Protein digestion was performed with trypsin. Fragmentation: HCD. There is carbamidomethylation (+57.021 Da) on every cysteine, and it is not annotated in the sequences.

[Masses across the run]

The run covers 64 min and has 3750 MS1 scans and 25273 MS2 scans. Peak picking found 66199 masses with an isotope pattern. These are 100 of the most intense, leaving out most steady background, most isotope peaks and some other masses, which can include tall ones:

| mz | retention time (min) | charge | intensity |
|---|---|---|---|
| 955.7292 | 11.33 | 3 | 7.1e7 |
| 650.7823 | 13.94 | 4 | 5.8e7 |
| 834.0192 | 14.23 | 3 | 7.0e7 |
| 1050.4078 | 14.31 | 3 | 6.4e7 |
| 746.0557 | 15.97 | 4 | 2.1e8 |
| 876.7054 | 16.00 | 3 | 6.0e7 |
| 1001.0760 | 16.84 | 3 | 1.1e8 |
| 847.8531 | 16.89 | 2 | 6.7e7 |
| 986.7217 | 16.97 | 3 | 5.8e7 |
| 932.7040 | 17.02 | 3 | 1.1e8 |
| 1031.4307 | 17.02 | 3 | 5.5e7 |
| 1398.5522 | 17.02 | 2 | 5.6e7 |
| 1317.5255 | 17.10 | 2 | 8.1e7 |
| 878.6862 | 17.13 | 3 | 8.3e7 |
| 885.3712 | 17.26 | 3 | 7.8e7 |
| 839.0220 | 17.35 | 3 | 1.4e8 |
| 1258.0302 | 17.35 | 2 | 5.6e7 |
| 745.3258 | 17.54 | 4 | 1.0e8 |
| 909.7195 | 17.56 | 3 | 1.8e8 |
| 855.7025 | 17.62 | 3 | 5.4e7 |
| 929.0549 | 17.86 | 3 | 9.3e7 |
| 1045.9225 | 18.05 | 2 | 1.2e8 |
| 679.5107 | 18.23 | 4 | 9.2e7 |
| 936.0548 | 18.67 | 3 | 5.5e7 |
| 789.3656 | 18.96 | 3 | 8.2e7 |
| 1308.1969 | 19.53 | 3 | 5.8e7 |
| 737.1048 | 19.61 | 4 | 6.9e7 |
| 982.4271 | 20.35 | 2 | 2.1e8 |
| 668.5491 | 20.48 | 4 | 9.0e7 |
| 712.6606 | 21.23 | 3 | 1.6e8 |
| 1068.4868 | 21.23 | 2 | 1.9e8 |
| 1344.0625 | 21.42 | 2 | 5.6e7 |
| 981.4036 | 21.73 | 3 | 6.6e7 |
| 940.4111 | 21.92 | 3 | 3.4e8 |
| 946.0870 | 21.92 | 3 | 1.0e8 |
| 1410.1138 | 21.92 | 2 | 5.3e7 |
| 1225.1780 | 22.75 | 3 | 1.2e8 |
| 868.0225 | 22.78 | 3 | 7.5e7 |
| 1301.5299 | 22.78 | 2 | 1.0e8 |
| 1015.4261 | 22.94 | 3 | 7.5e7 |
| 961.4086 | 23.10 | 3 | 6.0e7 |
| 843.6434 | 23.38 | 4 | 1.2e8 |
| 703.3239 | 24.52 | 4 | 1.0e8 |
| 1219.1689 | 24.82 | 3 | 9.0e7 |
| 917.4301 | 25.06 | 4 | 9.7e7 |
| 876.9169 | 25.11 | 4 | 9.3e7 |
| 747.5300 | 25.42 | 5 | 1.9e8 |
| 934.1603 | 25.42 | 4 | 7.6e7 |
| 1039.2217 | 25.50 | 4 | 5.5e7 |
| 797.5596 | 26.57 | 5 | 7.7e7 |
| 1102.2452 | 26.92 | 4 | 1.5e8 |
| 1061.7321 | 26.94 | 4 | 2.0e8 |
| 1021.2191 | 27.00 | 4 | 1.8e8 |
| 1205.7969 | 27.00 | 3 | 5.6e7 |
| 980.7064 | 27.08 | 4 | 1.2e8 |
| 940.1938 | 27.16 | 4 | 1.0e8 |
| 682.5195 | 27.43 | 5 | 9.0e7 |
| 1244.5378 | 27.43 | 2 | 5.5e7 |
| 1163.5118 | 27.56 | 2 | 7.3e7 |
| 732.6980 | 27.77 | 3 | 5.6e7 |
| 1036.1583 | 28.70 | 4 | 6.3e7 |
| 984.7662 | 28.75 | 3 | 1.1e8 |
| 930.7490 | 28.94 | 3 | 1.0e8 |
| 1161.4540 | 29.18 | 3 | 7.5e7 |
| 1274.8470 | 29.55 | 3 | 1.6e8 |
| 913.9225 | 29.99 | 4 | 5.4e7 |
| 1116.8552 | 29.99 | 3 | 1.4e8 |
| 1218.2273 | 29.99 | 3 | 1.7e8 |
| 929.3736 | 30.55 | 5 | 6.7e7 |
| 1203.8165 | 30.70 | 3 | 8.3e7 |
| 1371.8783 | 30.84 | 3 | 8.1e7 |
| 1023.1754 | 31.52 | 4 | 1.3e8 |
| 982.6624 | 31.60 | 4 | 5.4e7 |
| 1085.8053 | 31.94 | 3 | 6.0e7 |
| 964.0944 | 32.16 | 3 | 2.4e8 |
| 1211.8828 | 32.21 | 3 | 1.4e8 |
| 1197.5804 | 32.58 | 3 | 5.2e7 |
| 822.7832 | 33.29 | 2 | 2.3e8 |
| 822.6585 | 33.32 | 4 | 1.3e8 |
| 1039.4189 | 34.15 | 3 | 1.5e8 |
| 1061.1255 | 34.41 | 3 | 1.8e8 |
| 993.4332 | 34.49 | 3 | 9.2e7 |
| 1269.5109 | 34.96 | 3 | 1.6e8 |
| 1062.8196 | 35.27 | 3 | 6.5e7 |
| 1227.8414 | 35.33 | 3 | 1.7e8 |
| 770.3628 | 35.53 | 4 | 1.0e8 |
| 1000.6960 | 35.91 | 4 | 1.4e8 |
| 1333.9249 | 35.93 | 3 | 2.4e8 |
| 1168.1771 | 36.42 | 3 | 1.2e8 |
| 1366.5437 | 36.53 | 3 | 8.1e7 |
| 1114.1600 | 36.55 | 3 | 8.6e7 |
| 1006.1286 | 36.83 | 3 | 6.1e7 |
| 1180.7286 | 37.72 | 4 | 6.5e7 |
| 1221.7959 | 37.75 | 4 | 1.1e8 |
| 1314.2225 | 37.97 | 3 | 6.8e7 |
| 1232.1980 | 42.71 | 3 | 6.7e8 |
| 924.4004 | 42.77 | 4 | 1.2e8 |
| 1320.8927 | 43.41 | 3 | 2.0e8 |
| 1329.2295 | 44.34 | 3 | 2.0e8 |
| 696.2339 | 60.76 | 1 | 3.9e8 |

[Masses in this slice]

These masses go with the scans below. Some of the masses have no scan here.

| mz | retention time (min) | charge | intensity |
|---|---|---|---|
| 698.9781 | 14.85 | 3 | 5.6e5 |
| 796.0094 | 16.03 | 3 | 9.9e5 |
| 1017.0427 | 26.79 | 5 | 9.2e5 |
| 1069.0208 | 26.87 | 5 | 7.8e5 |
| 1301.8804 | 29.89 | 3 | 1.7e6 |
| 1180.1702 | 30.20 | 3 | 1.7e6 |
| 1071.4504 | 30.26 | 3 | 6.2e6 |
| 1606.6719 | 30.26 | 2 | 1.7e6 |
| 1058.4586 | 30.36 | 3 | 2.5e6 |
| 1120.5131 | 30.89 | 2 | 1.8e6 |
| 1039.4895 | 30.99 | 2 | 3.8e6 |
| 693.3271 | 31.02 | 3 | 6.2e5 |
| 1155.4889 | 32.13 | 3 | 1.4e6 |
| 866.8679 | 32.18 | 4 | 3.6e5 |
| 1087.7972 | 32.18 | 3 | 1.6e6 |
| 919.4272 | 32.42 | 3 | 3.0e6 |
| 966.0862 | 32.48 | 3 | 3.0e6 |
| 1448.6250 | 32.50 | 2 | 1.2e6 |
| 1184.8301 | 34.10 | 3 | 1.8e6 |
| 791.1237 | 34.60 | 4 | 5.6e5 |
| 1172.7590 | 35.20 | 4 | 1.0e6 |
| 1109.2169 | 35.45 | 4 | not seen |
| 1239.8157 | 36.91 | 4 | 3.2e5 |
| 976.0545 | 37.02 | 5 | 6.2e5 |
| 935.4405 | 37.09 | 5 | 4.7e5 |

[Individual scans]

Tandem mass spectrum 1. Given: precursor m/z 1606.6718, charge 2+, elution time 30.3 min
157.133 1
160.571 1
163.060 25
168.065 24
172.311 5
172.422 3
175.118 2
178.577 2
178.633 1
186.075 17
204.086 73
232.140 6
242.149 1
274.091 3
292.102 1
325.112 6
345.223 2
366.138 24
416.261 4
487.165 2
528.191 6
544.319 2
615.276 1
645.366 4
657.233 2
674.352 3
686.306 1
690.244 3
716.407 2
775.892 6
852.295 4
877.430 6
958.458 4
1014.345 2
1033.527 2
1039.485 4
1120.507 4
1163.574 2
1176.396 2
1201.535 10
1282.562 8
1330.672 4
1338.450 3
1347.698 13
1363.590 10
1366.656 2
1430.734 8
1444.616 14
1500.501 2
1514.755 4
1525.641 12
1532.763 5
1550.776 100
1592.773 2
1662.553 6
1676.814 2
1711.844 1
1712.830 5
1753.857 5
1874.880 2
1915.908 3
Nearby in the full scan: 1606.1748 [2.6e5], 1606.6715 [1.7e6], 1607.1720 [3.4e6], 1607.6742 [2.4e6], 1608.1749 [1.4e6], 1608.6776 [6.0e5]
Proposed sequence: ALGFENATQALGR with an N-glycan of about 1865 Da, composition not settled
Est. probability: 90%
Annotated peaks: a2 = 157.13, oxonium HexNAc-2H2O = 168.07, y1 = 175.12, oxonium HexNAc-H2O = 186.08, oxonium HexNAc = 204.09, y2 = 232.14, b3 = 242.15, y3 = 345.22, oxonium HexHexNAc = 366.14, y4 = 416.26, oxonium Hex2HexNAc = 528.19, y5 = 544.32, b6-NH3 = 615.28, y6 = 645.37, Y0^2 = 674.35, b7-NH3 = 686.31, y7 = 716.41, Y1^2 = 775.89, Y2^2 = 877.43, Y3^2 = 958.46, Y4^2 = 1039.49, Y5^2 = 1120.51, y11 = 1163.57, Y0 = 1347.70, Y1 = 1550.78, Y2 = 1753.86, Y3 = 1915.91

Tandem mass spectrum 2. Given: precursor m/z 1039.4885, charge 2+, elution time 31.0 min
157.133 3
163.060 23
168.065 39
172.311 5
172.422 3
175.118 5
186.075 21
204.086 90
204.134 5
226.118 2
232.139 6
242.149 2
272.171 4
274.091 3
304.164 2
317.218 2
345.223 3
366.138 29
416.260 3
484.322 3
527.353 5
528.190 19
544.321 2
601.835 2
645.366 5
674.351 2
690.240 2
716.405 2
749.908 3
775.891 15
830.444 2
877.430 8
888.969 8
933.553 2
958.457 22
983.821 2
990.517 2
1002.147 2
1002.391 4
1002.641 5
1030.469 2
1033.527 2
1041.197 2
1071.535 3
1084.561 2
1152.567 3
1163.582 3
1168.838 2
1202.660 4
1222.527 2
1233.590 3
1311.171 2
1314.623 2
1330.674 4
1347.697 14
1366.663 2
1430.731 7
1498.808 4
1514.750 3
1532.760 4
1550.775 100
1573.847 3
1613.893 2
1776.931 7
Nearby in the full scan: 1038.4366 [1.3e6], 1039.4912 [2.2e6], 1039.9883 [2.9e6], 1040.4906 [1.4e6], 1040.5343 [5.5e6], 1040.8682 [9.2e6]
Proposed sequence: ALGFENATQALGR carrying about 730 Da of N-glycan of unsettled composition
Est. probability: 90%
Annotated peaks: a2 = 157.13, oxonium HexNAc-2H2O = 168.07, y1 = 175.12, oxonium HexNAc-H2O = 186.08, oxonium HexNAc = 204.09, y2 = 232.14, b3 = 242.15, y3 = 345.22, oxonium HexHexNAc = 366.14, y4 = 416.26, oxonium Hex2HexNAc = 528.19, y5 = 544.32, y6 = 645.37, Y0^2 = 674.35, y7 = 716.41, Y1^2 = 775.89, y8 = 830.44, Y2^2 = 877.43, Y3^2 = 958.46, y11 = 1163.58, Y0 = 1347.70, Y1 = 1550.78

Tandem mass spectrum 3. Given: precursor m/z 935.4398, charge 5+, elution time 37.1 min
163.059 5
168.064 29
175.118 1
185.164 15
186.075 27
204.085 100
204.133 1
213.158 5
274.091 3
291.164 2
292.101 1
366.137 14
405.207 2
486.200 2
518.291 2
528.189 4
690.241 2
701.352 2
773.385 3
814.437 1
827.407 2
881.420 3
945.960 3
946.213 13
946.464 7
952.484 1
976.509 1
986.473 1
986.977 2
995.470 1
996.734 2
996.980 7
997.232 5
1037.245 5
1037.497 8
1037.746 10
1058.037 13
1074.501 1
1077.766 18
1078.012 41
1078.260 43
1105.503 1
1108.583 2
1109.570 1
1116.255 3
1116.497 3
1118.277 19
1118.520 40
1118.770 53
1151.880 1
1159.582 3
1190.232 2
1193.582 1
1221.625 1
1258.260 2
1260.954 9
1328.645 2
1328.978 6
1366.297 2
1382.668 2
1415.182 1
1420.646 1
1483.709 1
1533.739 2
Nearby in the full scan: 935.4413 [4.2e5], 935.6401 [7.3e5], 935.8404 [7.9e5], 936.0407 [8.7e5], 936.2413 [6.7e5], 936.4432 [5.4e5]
Proposed sequence: no confident match

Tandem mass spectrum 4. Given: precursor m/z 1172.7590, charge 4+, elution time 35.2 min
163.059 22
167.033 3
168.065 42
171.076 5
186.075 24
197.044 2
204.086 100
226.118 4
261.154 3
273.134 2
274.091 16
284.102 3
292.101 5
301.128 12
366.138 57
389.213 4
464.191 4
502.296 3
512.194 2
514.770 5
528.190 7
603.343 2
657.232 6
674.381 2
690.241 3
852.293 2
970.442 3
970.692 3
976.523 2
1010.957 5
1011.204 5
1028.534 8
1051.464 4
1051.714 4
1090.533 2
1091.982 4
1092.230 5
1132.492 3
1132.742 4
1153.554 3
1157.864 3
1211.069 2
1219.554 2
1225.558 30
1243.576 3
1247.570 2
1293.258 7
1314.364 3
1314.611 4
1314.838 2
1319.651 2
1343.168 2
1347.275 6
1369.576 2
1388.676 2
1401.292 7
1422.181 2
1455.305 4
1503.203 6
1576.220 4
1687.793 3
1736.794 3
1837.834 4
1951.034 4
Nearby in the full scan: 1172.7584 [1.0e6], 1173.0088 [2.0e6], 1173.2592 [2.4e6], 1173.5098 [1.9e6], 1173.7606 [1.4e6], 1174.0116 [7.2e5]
Proposed sequence: YHYNCSLLDGTQLFTSHDYGAPQEATLGANK plus an N-glycan near 1216 Da; its composition is open
Est. probability: 90%
Annotated peaks: oxonium HexNAc-2H2O = 168.07, oxonium HexNAc-H2O = 186.08, oxonium HexNAc = 204.09, int. PQ = 226.12, y2 = 261.15, a2 = 273.13, b2 = 301.13, oxonium HexHexNAc = 366.14, y4 = 389.21, b3 = 464.19, y5 = 502.30, y10^2 = 514.77, oxonium Hex2HexNAc = 528.19, y6 = 603.34, y7 = 674.38, y10 = 1028.53, b8 = 1051.46, y22^2 = 1153.55, Y0^3 = 1157.86, y23^2 = 1211.07, Y1^3 = 1225.56, Y2^3 = 1293.26, y13 = 1319.65, Y3^3 = 1347.28, Y4^3 = 1401.29, Y5^3 = 1455.31, Y1^2 = 1837.83

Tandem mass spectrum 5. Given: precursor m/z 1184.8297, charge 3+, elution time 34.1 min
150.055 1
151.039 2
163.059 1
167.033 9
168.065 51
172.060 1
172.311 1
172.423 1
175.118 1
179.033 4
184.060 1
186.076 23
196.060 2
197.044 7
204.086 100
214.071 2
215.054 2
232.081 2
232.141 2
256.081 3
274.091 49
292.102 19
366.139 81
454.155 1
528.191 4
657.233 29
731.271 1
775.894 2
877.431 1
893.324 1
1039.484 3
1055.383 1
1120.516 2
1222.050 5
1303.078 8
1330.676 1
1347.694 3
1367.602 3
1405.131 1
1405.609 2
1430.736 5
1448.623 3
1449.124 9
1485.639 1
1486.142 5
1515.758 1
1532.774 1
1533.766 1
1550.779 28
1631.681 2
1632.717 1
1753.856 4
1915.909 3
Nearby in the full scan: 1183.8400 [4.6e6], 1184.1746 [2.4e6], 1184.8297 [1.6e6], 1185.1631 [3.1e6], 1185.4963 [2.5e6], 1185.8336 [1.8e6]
Proposed sequence: none found

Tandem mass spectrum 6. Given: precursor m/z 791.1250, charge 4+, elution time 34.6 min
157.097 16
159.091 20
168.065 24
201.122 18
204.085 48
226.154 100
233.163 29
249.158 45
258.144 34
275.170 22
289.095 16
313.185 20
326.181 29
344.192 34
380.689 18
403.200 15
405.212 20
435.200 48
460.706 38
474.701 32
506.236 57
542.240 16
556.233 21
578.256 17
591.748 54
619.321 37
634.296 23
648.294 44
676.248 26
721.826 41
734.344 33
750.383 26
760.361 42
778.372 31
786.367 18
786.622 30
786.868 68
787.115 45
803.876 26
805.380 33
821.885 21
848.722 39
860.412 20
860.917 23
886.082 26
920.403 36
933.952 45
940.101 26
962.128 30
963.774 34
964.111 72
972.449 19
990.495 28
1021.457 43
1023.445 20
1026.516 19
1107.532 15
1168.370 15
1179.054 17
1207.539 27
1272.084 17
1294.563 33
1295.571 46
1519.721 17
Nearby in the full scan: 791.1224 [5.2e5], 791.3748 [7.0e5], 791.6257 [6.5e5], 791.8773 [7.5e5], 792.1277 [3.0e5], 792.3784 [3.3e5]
Proposed sequence: GSKAYGSHCYALFLSPKSWTDADLACQK
Est. probability: 99%
Annotated peaks: imm(W) = 159.09, int. LS = 201.12, int. PK = 226.15, y2-NH3 = 258.14, y2 = 275.17, int. CQ = 289.10, int. SPK = 313.19, b4-H2O = 326.18, b4 = 344.19, y7^2 = 403.20, y3 = 435.20, y8^2 = 460.71, b9^2 = 474.70, y4 = 506.24, b10^2 = 556.23, b11^2 = 591.75, y5 = 619.32, b12^2 = 648.29, b13^2 = 721.83, y6 = 734.34, y13^2 = 760.36, b14^2 = 778.37, b21^3 = 786.37, precursor-H2O^4 = 786.62, precursor-NH3^4 = 786.87, precursor-NH3^4 M+1 = 787.12, y14^2 = 803.88, y7 = 805.38, b15^2 = 821.89, y15^2 = 860.41, y15^2 M+1 = 860.92, b24^3 = 886.08, y8 = 920.40, y16^2 = 933.95, y24^3 = 940.10, y25^3 = 963.77, y25^3 M+1 = 964.11, y17^2 = 990.50, y9 = 1021.46, y19^2 = 1107.53, b21^2 = 1179.05, y10 = 1207.54, b23^2 = 1272.08, y11 = 1294.56, b12 = 1295.57, y13 = 1519.72

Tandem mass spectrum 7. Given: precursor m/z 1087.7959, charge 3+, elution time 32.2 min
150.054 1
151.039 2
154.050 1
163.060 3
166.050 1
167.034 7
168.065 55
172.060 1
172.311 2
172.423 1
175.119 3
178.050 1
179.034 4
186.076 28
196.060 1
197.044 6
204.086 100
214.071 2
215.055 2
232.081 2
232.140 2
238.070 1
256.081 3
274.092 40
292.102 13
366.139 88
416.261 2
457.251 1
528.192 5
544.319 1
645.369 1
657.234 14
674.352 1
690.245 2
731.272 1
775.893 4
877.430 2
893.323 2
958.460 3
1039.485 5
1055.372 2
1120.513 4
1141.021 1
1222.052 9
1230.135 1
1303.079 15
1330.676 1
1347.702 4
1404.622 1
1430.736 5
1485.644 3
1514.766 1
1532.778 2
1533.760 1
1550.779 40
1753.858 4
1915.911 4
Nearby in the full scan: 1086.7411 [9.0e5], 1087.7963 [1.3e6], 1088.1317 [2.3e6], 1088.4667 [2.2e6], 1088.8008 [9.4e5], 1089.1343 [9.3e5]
Proposed sequence: ALGFEN[+1913.6770]ATQALGR
Est. probability: 90%
Annotated peaks: oxonium HexNAc-2H2O = 168.07, y1 = 175.12, oxonium HexNAc-H2O = 186.08, oxonium HexNAc = 204.09, y2 = 232.14, oxonium NeuAc-H2O = 274.09, oxonium NeuAc = 292.10, oxonium HexHexNAc = 366.14, y4 = 416.26, oxonium Hex2HexNAc = 528.19, y5 = 544.32, y6 = 645.37, oxonium HexHexNAcNeuAc = 657.23, Y0^2 = 674.35, Y1^2 = 775.89, Y2^2 = 877.43, Y3^2 = 958.46, Y4^2 = 1039.49, Y5^2 = 1120.51, Y0 = 1347.70, Y1 = 1550.78, Y2 = 1753.86, Y3 = 1915.91

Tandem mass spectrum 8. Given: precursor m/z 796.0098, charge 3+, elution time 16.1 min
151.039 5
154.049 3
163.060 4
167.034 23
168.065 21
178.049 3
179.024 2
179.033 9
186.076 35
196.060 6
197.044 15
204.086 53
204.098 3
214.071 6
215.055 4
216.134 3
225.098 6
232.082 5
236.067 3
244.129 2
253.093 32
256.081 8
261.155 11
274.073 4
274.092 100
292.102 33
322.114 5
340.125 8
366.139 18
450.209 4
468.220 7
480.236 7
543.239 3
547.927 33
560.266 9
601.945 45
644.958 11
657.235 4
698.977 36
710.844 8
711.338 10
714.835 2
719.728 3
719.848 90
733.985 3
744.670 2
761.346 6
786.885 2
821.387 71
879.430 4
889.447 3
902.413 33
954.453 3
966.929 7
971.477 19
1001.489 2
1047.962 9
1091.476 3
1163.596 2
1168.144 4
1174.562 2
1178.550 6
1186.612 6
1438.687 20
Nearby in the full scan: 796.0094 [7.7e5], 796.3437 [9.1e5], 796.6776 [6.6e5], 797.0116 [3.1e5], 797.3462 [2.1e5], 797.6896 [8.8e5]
Proposed sequence: DHSKPISNPSDNK plus O-linked sugar of composition HexNAc1Hex1NeuAc2 (+947.323 Da), site not determined
Est. probability: 90%
Annotated peaks: oxonium HexNAc-2H2O = 168.07, oxonium HexNAc-H2O = 186.08, oxonium HexNAc = 204.09, int. SK = 216.13, a2 = 225.10, y2-NH3 = 244.13, b2 = 253.09, y2 = 261.16, oxonium NeuAc-H2O = 274.09, oxonium NeuAc = 292.10, b3-H2O = 322.11, b3 = 340.13, oxonium HexHexNAc = 366.14, b4-H2O = 450.21, b4 = 468.22, b9-NH3^2 = 480.24, y5-NH3 = 543.24, Y1^3 = 547.93, y5 = 560.27, oxonium HexHexNAcNeuAc = 657.24, Y0^2 = 719.85, y7 = 761.35, Y1^2 = 821.39, b8 = 879.43, y9-NH3 = 954.45, y9 = 971.48, b11 = 1178.55, y11 = 1186.61, Y0 = 1438.69

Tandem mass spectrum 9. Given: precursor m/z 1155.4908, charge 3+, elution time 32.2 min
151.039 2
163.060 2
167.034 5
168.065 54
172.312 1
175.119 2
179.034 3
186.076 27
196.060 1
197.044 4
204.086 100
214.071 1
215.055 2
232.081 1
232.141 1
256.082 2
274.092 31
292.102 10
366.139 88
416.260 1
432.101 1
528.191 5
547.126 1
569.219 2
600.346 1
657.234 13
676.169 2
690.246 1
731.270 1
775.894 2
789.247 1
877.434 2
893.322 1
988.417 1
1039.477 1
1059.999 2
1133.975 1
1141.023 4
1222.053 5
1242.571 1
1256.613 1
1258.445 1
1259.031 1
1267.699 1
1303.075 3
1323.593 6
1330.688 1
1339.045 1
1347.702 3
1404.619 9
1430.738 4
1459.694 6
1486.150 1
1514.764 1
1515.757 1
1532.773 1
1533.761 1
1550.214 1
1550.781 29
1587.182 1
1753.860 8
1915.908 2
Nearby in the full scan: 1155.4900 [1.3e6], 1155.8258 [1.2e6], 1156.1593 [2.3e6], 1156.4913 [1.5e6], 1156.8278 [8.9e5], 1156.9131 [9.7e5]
Proposed sequence: ALGFEN[+2116.7564]ATQALGR
Est. probability: 90%
Annotated peaks: oxonium HexNAc-2H2O = 168.07, y1 = 175.12, oxonium HexNAc-H2O = 186.08, oxonium HexNAc = 204.09, y2 = 232.14, oxonium NeuAc-H2O = 274.09, oxonium NeuAc = 292.10, oxonium HexHexNAc = 366.14, y4 = 416.26, oxonium Hex2HexNAc = 528.19, oxonium HexHexNAcNeuAc = 657.23, Y1^2 = 775.89, Y2^2 = 877.43, Y4^2 = 1039.48, Y0 = 1347.70, Y1 = 1550.78, Y2 = 1753.86, Y3 = 1915.91

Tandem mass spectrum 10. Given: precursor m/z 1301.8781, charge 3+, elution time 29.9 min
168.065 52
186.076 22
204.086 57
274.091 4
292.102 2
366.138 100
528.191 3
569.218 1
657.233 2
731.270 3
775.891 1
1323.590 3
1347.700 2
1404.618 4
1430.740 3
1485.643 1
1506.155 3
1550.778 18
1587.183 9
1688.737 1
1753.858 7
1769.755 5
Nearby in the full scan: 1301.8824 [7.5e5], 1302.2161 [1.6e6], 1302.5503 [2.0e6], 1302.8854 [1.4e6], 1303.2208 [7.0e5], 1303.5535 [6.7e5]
Proposed sequence: no peptide assigned

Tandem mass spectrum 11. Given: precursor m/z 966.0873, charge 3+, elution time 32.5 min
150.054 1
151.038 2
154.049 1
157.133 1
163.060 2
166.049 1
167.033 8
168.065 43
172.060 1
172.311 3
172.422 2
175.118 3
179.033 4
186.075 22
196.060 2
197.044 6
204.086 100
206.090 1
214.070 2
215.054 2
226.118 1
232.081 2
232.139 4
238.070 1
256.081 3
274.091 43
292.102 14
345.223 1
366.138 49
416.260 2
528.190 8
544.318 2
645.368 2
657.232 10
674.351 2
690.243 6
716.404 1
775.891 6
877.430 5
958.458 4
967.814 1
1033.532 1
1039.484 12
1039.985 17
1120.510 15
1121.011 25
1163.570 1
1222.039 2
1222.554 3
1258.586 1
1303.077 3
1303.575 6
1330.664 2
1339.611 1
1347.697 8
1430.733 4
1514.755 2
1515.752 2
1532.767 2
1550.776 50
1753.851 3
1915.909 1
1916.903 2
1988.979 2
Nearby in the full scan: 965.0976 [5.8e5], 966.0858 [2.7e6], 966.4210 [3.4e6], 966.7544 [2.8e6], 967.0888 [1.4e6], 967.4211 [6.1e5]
Proposed sequence: ALGFEN[+1548.5448]ATQALGR
Est. probability: 90%
Annotated peaks: a2 = 157.13, oxonium HexNAc-2H2O = 168.07, y1 = 175.12, oxonium HexNAc-H2O = 186.08, oxonium HexNAc = 204.09, y2 = 232.14, oxonium NeuAc-H2O = 274.09, oxonium NeuAc = 292.10, y3 = 345.22, oxonium HexHexNAc = 366.14, y4 = 416.26, oxonium Hex2HexNAc = 528.19, y5 = 544.32, y6 = 645.37, oxonium HexHexNAcNeuAc = 657.23, Y0^2 = 674.35, y7 = 716.40, Y1^2 = 775.89, Y2^2 = 877.43, Y3^2 = 958.46, Y4^2 = 1039.48, Y4^2 M+1 = 1039.99, Y5^2 = 1120.51, Y5^2 M+1 = 1121.01, y11 = 1163.57, Y0 = 1347.70, Y1 = 1550.78, Y2 = 1753.85, Y3 = 1915.91, Y3 M+1 = 1916.90

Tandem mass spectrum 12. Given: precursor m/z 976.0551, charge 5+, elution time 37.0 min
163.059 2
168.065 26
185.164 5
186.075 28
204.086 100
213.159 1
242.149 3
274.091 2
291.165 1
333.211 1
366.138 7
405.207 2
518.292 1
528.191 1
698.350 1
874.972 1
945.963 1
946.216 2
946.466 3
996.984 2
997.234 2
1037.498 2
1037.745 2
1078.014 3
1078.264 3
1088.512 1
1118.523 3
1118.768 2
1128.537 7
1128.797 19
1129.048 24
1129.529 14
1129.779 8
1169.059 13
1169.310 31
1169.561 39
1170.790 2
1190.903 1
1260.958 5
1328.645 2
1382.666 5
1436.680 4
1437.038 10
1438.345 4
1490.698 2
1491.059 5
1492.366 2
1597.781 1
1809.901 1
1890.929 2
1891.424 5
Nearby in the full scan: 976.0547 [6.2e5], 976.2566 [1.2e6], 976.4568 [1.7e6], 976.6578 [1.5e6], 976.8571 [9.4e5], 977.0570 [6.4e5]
Proposed sequence: no confident match

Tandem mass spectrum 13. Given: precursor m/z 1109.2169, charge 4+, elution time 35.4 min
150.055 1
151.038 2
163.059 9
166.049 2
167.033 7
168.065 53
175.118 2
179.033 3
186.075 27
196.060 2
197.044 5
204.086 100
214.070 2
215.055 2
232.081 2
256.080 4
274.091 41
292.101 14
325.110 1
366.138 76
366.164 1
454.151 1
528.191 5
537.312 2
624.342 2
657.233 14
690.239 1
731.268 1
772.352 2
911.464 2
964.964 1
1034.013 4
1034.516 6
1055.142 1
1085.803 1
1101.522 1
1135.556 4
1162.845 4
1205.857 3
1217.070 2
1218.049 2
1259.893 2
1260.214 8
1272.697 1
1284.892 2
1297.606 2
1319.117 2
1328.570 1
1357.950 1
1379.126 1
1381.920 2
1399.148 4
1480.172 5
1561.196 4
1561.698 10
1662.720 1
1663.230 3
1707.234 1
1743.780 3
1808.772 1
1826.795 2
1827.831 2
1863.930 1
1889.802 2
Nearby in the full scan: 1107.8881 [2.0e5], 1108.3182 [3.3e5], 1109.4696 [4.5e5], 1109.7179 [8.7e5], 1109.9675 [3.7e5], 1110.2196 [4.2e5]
Proposed sequence: IPN[+2569.9046]NTQWVTWSPVGHK
Est. probability: 90%
Annotated peaks: oxonium HexNAc-2H2O = 168.07, oxonium HexNAc-H2O = 186.08, oxonium HexNAc = 204.09, oxonium NeuAc-H2O = 274.09, oxonium NeuAc = 292.10, oxonium HexHexNAc = 366.14, oxonium Hex2HexNAc = 528.19, y5 = 537.31, y6 = 624.34, oxonium HexHexNAcNeuAc = 657.23, y8 = 911.46, Y1^2 = 1034.01, Y1^2 M+1 = 1034.52, Y2^2 = 1135.56, Y4^2 = 1297.61, Y0 = 1863.93

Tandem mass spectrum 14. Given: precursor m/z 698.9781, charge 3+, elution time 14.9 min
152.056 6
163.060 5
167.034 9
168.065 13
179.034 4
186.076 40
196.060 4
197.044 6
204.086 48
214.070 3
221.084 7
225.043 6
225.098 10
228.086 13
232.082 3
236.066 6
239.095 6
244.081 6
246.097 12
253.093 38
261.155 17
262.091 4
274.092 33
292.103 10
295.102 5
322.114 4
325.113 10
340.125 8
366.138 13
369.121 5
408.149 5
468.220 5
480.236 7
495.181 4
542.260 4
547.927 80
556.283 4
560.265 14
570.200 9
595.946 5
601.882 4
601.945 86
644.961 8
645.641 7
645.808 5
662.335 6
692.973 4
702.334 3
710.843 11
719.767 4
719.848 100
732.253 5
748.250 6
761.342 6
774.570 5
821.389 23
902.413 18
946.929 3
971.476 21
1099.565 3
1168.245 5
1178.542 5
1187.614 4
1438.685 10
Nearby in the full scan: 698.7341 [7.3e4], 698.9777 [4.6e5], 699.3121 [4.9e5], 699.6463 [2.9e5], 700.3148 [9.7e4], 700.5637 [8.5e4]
Proposed sequence: DHSKPISNPSDNK and O-linked sugar of composition HexNAc1Hex1NeuAc1 (+656.228 Da), position not fixed by the fragments
Est. probability: 90%
Annotated peaks: oxonium HexNAc-2H2O = 168.07, oxonium HexNAc-H2O = 186.08, oxonium HexNAc = 204.09, a2 = 225.10, b2 = 253.09, y2 = 261.16, oxonium NeuAc-H2O = 274.09, oxonium NeuAc = 292.10, b3-H2O = 322.11, b3 = 340.13, oxonium HexHexNAc = 366.14, b4 = 468.22, b9-NH3^2 = 480.24, y5-H2O = 542.26, Y1^3 = 547.93, y5 = 560.27, y12^2 = 662.34, Y0^2 = 719.85, y7 = 761.34, Y1^2 = 821.39, y9 = 971.48, y10 = 1099.57, b11 = 1178.54, Y0 = 1438.69

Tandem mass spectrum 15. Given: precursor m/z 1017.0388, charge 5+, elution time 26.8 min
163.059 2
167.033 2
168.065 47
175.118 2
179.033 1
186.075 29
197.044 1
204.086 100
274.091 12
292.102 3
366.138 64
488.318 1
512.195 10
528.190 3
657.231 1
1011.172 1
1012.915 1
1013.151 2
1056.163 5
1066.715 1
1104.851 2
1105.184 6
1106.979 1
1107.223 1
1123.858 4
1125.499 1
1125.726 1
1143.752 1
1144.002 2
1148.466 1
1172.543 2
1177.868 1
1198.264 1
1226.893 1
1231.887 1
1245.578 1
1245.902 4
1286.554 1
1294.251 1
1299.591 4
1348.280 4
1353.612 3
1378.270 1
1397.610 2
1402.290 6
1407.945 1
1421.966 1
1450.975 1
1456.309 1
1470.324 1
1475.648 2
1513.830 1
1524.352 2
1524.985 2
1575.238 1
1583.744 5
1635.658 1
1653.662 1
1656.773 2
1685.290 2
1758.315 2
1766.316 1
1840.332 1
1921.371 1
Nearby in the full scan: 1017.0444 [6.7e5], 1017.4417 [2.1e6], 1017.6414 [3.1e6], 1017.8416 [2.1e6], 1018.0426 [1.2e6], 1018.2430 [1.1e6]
Proposed sequence: no peptide assigned

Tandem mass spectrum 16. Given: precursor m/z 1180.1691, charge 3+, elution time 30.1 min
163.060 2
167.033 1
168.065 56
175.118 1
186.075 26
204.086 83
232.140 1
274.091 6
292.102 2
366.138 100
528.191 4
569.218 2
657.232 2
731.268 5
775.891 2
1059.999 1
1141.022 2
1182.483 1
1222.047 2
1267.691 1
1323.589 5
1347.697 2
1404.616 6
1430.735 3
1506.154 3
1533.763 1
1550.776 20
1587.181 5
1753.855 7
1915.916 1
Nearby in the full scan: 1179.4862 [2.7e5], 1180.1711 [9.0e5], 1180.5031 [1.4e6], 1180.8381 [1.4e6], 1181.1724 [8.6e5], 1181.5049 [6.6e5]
Proposed sequence: no reliable match

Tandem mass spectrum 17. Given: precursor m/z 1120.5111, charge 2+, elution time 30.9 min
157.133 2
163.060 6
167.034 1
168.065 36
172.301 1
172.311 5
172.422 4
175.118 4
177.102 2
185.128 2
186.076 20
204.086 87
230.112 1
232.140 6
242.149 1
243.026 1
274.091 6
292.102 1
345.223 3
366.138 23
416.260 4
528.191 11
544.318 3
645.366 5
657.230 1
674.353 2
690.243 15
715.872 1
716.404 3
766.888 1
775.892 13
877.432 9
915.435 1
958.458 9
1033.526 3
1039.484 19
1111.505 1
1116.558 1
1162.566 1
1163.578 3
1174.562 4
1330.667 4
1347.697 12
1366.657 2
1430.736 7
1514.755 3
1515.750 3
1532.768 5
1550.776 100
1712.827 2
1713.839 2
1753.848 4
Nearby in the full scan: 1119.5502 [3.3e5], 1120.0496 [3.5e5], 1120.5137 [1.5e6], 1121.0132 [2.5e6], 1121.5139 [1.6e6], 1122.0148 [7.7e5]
Proposed sequence: ALGFENATQALGR, glycosylated (about 892 Da of glycan, composition uncertain)
Est. probability: 90%
Annotated peaks: a2 = 157.13, oxonium HexNAc-2H2O = 168.07, y1 = 175.12, b2 = 185.13, oxonium HexNAc-H2O = 186.08, oxonium HexNAc = 204.09, int. TQ = 230.11, y2 = 232.14, b3 = 242.15, y3 = 345.22, oxonium HexHexNAc = 366.14, y4 = 416.26, oxonium Hex2HexNAc = 528.19, y5 = 544.32, y6 = 645.37, Y0^2 = 674.35, y7 = 716.40, Y1^2 = 775.89, Y2^2 = 877.43, Y3^2 = 958.46, Y4^2 = 1039.48, b11 = 1116.56, y11 = 1163.58, Y0 = 1347.70, Y1 = 1550.78, Y2 = 1753.85

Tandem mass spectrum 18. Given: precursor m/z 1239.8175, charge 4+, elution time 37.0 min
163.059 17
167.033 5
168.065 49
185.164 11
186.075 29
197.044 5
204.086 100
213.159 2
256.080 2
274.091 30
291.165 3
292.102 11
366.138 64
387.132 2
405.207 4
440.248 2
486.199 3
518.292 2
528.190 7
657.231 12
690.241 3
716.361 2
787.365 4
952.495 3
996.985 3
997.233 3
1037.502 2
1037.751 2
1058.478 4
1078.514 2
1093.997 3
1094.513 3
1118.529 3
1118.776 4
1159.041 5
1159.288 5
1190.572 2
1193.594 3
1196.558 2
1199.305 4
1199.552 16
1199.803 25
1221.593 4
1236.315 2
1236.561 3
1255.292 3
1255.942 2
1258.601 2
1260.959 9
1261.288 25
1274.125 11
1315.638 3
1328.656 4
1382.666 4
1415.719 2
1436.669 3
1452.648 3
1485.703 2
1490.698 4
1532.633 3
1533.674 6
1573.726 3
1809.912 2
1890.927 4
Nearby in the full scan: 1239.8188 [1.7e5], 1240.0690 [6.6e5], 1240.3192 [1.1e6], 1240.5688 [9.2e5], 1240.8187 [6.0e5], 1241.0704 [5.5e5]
Proposed sequence: VIDGMTVVHSIELQATDGHDRPLTNCSIINSGK carrying about 1378 Da of N-glycan of unsettled composition
Est. probability: 90%
Annotated peaks: oxonium HexNAc-2H2O = 168.07, a2 = 185.16, oxonium HexNAc-H2O = 186.08, oxonium HexNAc = 204.09, b2 = 213.16, y3 = 291.17, oxonium HexHexNAc = 366.14, y4 = 405.21, y5 = 518.29, oxonium Hex2HexNAc = 528.19, b7 = 716.36, b9 = 952.50, Y1^3 = 1260.96, Y1^3 M+1 = 1261.29, Y2^3 = 1328.66, Y3^3 = 1382.67, Y4^3 = 1436.67, Y5^3 = 1490.70, b17 = 1809.91, Y1^2 = 1890.93

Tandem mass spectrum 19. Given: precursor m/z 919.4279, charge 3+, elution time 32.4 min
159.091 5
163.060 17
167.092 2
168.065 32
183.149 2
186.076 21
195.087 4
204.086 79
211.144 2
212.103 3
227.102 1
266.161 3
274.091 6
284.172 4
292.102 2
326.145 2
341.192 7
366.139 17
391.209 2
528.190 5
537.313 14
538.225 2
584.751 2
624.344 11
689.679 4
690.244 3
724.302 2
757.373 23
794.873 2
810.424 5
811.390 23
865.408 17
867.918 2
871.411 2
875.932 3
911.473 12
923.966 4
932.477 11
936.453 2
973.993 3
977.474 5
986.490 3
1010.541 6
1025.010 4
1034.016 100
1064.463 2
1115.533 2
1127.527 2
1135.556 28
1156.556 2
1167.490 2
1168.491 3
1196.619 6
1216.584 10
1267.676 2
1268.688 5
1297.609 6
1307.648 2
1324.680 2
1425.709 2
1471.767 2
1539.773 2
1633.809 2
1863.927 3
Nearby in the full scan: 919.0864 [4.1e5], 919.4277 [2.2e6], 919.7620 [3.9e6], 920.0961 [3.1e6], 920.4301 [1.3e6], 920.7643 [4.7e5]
Proposed sequence: IPNNTQWVTWSPVGHK plus an N-glycan near 892 Da; its composition is open
Est. probability: 90%
Annotated peaks: imm(W) = 159.09, int. GH-CO = 167.09, oxonium HexNAc-2H2O = 168.07, a2 = 183.15, oxonium HexNAc-H2O = 186.08, int. GH = 195.09, oxonium HexNAc = 204.09, b2 = 211.14, int. PN = 212.10, y2-H2O = 266.16, y2 = 284.17, int. PNN = 326.15, y3 = 341.19, oxonium HexHexNAc = 366.14, int. PVGH = 391.21, oxonium Hex2HexNAc = 528.19, y5 = 537.31, y6 = 624.34, Y1^3 = 689.68, Y2^3 = 757.37, y7 = 810.42, Y3^3 = 811.39, Y4^3 = 865.41, y15^2 = 875.93, y8 = 911.47, Y0^2 = 932.48, b8-NH3 = 936.45, y9 = 1010.54, Y1^2 = 1034.02, Y2^2 = 1135.56, y10 = 1196.62, Y3^2 = 1216.58, Y4^2 = 1297.61, y11-NH3 = 1307.65, y11 = 1324.68, y13 = 1539.77

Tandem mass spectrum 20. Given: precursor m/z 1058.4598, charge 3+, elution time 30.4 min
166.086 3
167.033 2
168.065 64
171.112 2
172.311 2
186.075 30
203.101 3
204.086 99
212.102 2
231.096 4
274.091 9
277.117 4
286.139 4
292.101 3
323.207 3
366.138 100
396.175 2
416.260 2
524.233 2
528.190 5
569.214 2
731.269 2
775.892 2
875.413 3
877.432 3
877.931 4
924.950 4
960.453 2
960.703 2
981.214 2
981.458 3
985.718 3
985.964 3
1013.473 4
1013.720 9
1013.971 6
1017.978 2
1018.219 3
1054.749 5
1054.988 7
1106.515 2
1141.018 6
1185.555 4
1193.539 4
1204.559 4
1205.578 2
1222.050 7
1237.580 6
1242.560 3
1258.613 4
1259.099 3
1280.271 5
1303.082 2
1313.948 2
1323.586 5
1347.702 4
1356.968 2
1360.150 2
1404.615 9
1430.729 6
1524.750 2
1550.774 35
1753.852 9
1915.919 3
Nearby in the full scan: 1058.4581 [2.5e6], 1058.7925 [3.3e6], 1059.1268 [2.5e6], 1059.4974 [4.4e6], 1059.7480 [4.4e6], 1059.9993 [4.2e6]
Proposed sequence: unknown

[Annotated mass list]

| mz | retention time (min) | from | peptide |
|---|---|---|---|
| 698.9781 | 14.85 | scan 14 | DHSKPISNPSDNK + O-linked sugar of composition HexNAc1Hex1NeuAc1 (+656.228 Da) (site open) |
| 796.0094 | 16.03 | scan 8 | DHSKPISNPSDNK plus O-linked sugar of composition HexNAc1Hex1NeuAc2 (+947.323 Da), site not determined |
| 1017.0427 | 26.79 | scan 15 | no label |
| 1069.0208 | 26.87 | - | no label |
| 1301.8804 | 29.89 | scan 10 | no label |
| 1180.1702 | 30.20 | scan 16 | no label |
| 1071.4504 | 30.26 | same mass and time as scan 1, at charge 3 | ALGFENATQALGR carrying about 1865 Da of N-glycan of unsettled composition |
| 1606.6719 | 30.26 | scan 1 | ALGFENATQALGR, glycosylated (about 1865 Da of glycan, composition uncertain) |
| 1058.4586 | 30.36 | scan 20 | no label |
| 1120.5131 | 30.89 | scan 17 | ALGFENATQALGR plus an N-glycan near 892 Da; its composition is open |
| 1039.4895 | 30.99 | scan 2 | ALGFENATQALGR carrying about 730 Da of N-glycan of unsettled composition |
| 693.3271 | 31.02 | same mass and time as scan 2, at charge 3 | ALGFENATQALGR carrying about 730 Da of N-glycan of unsettled composition |
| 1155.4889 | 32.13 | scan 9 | ALGFEN[+2116.7564]ATQALGR |
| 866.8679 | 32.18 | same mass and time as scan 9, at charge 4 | ALGFEN[+2116.7564]ATQALGR |
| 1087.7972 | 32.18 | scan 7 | ALGFEN[+1913.6770]ATQALGR |
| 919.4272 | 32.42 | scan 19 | IPNNTQWVTWSPVGHK, glycosylated (about 892 Da of glycan, composition uncertain) |
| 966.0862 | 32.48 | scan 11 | ALGFEN[+1548.5448]ATQALGR |
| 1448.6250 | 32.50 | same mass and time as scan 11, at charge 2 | ALGFEN[+1548.5448]ATQALGR |
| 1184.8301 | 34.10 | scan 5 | no label |
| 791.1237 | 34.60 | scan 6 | GSKAYGSHCYALFLSPKSWTDADLACQK |
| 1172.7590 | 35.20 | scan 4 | YHYNCSLLDGTQLFTSHDYGAPQEATLGANK, glycosylated (about 1216 Da of glycan, composition uncertain) |
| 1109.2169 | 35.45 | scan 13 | IPN[+2569.9046]NTQWVTWSPVGHK |
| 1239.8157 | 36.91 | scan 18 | VIDGMTVVHSIELQATDGHDRPLTNCSIINSGK with an N-glycan of about 1378 Da, composition not settled |
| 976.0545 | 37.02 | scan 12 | no label |
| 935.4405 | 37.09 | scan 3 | no label |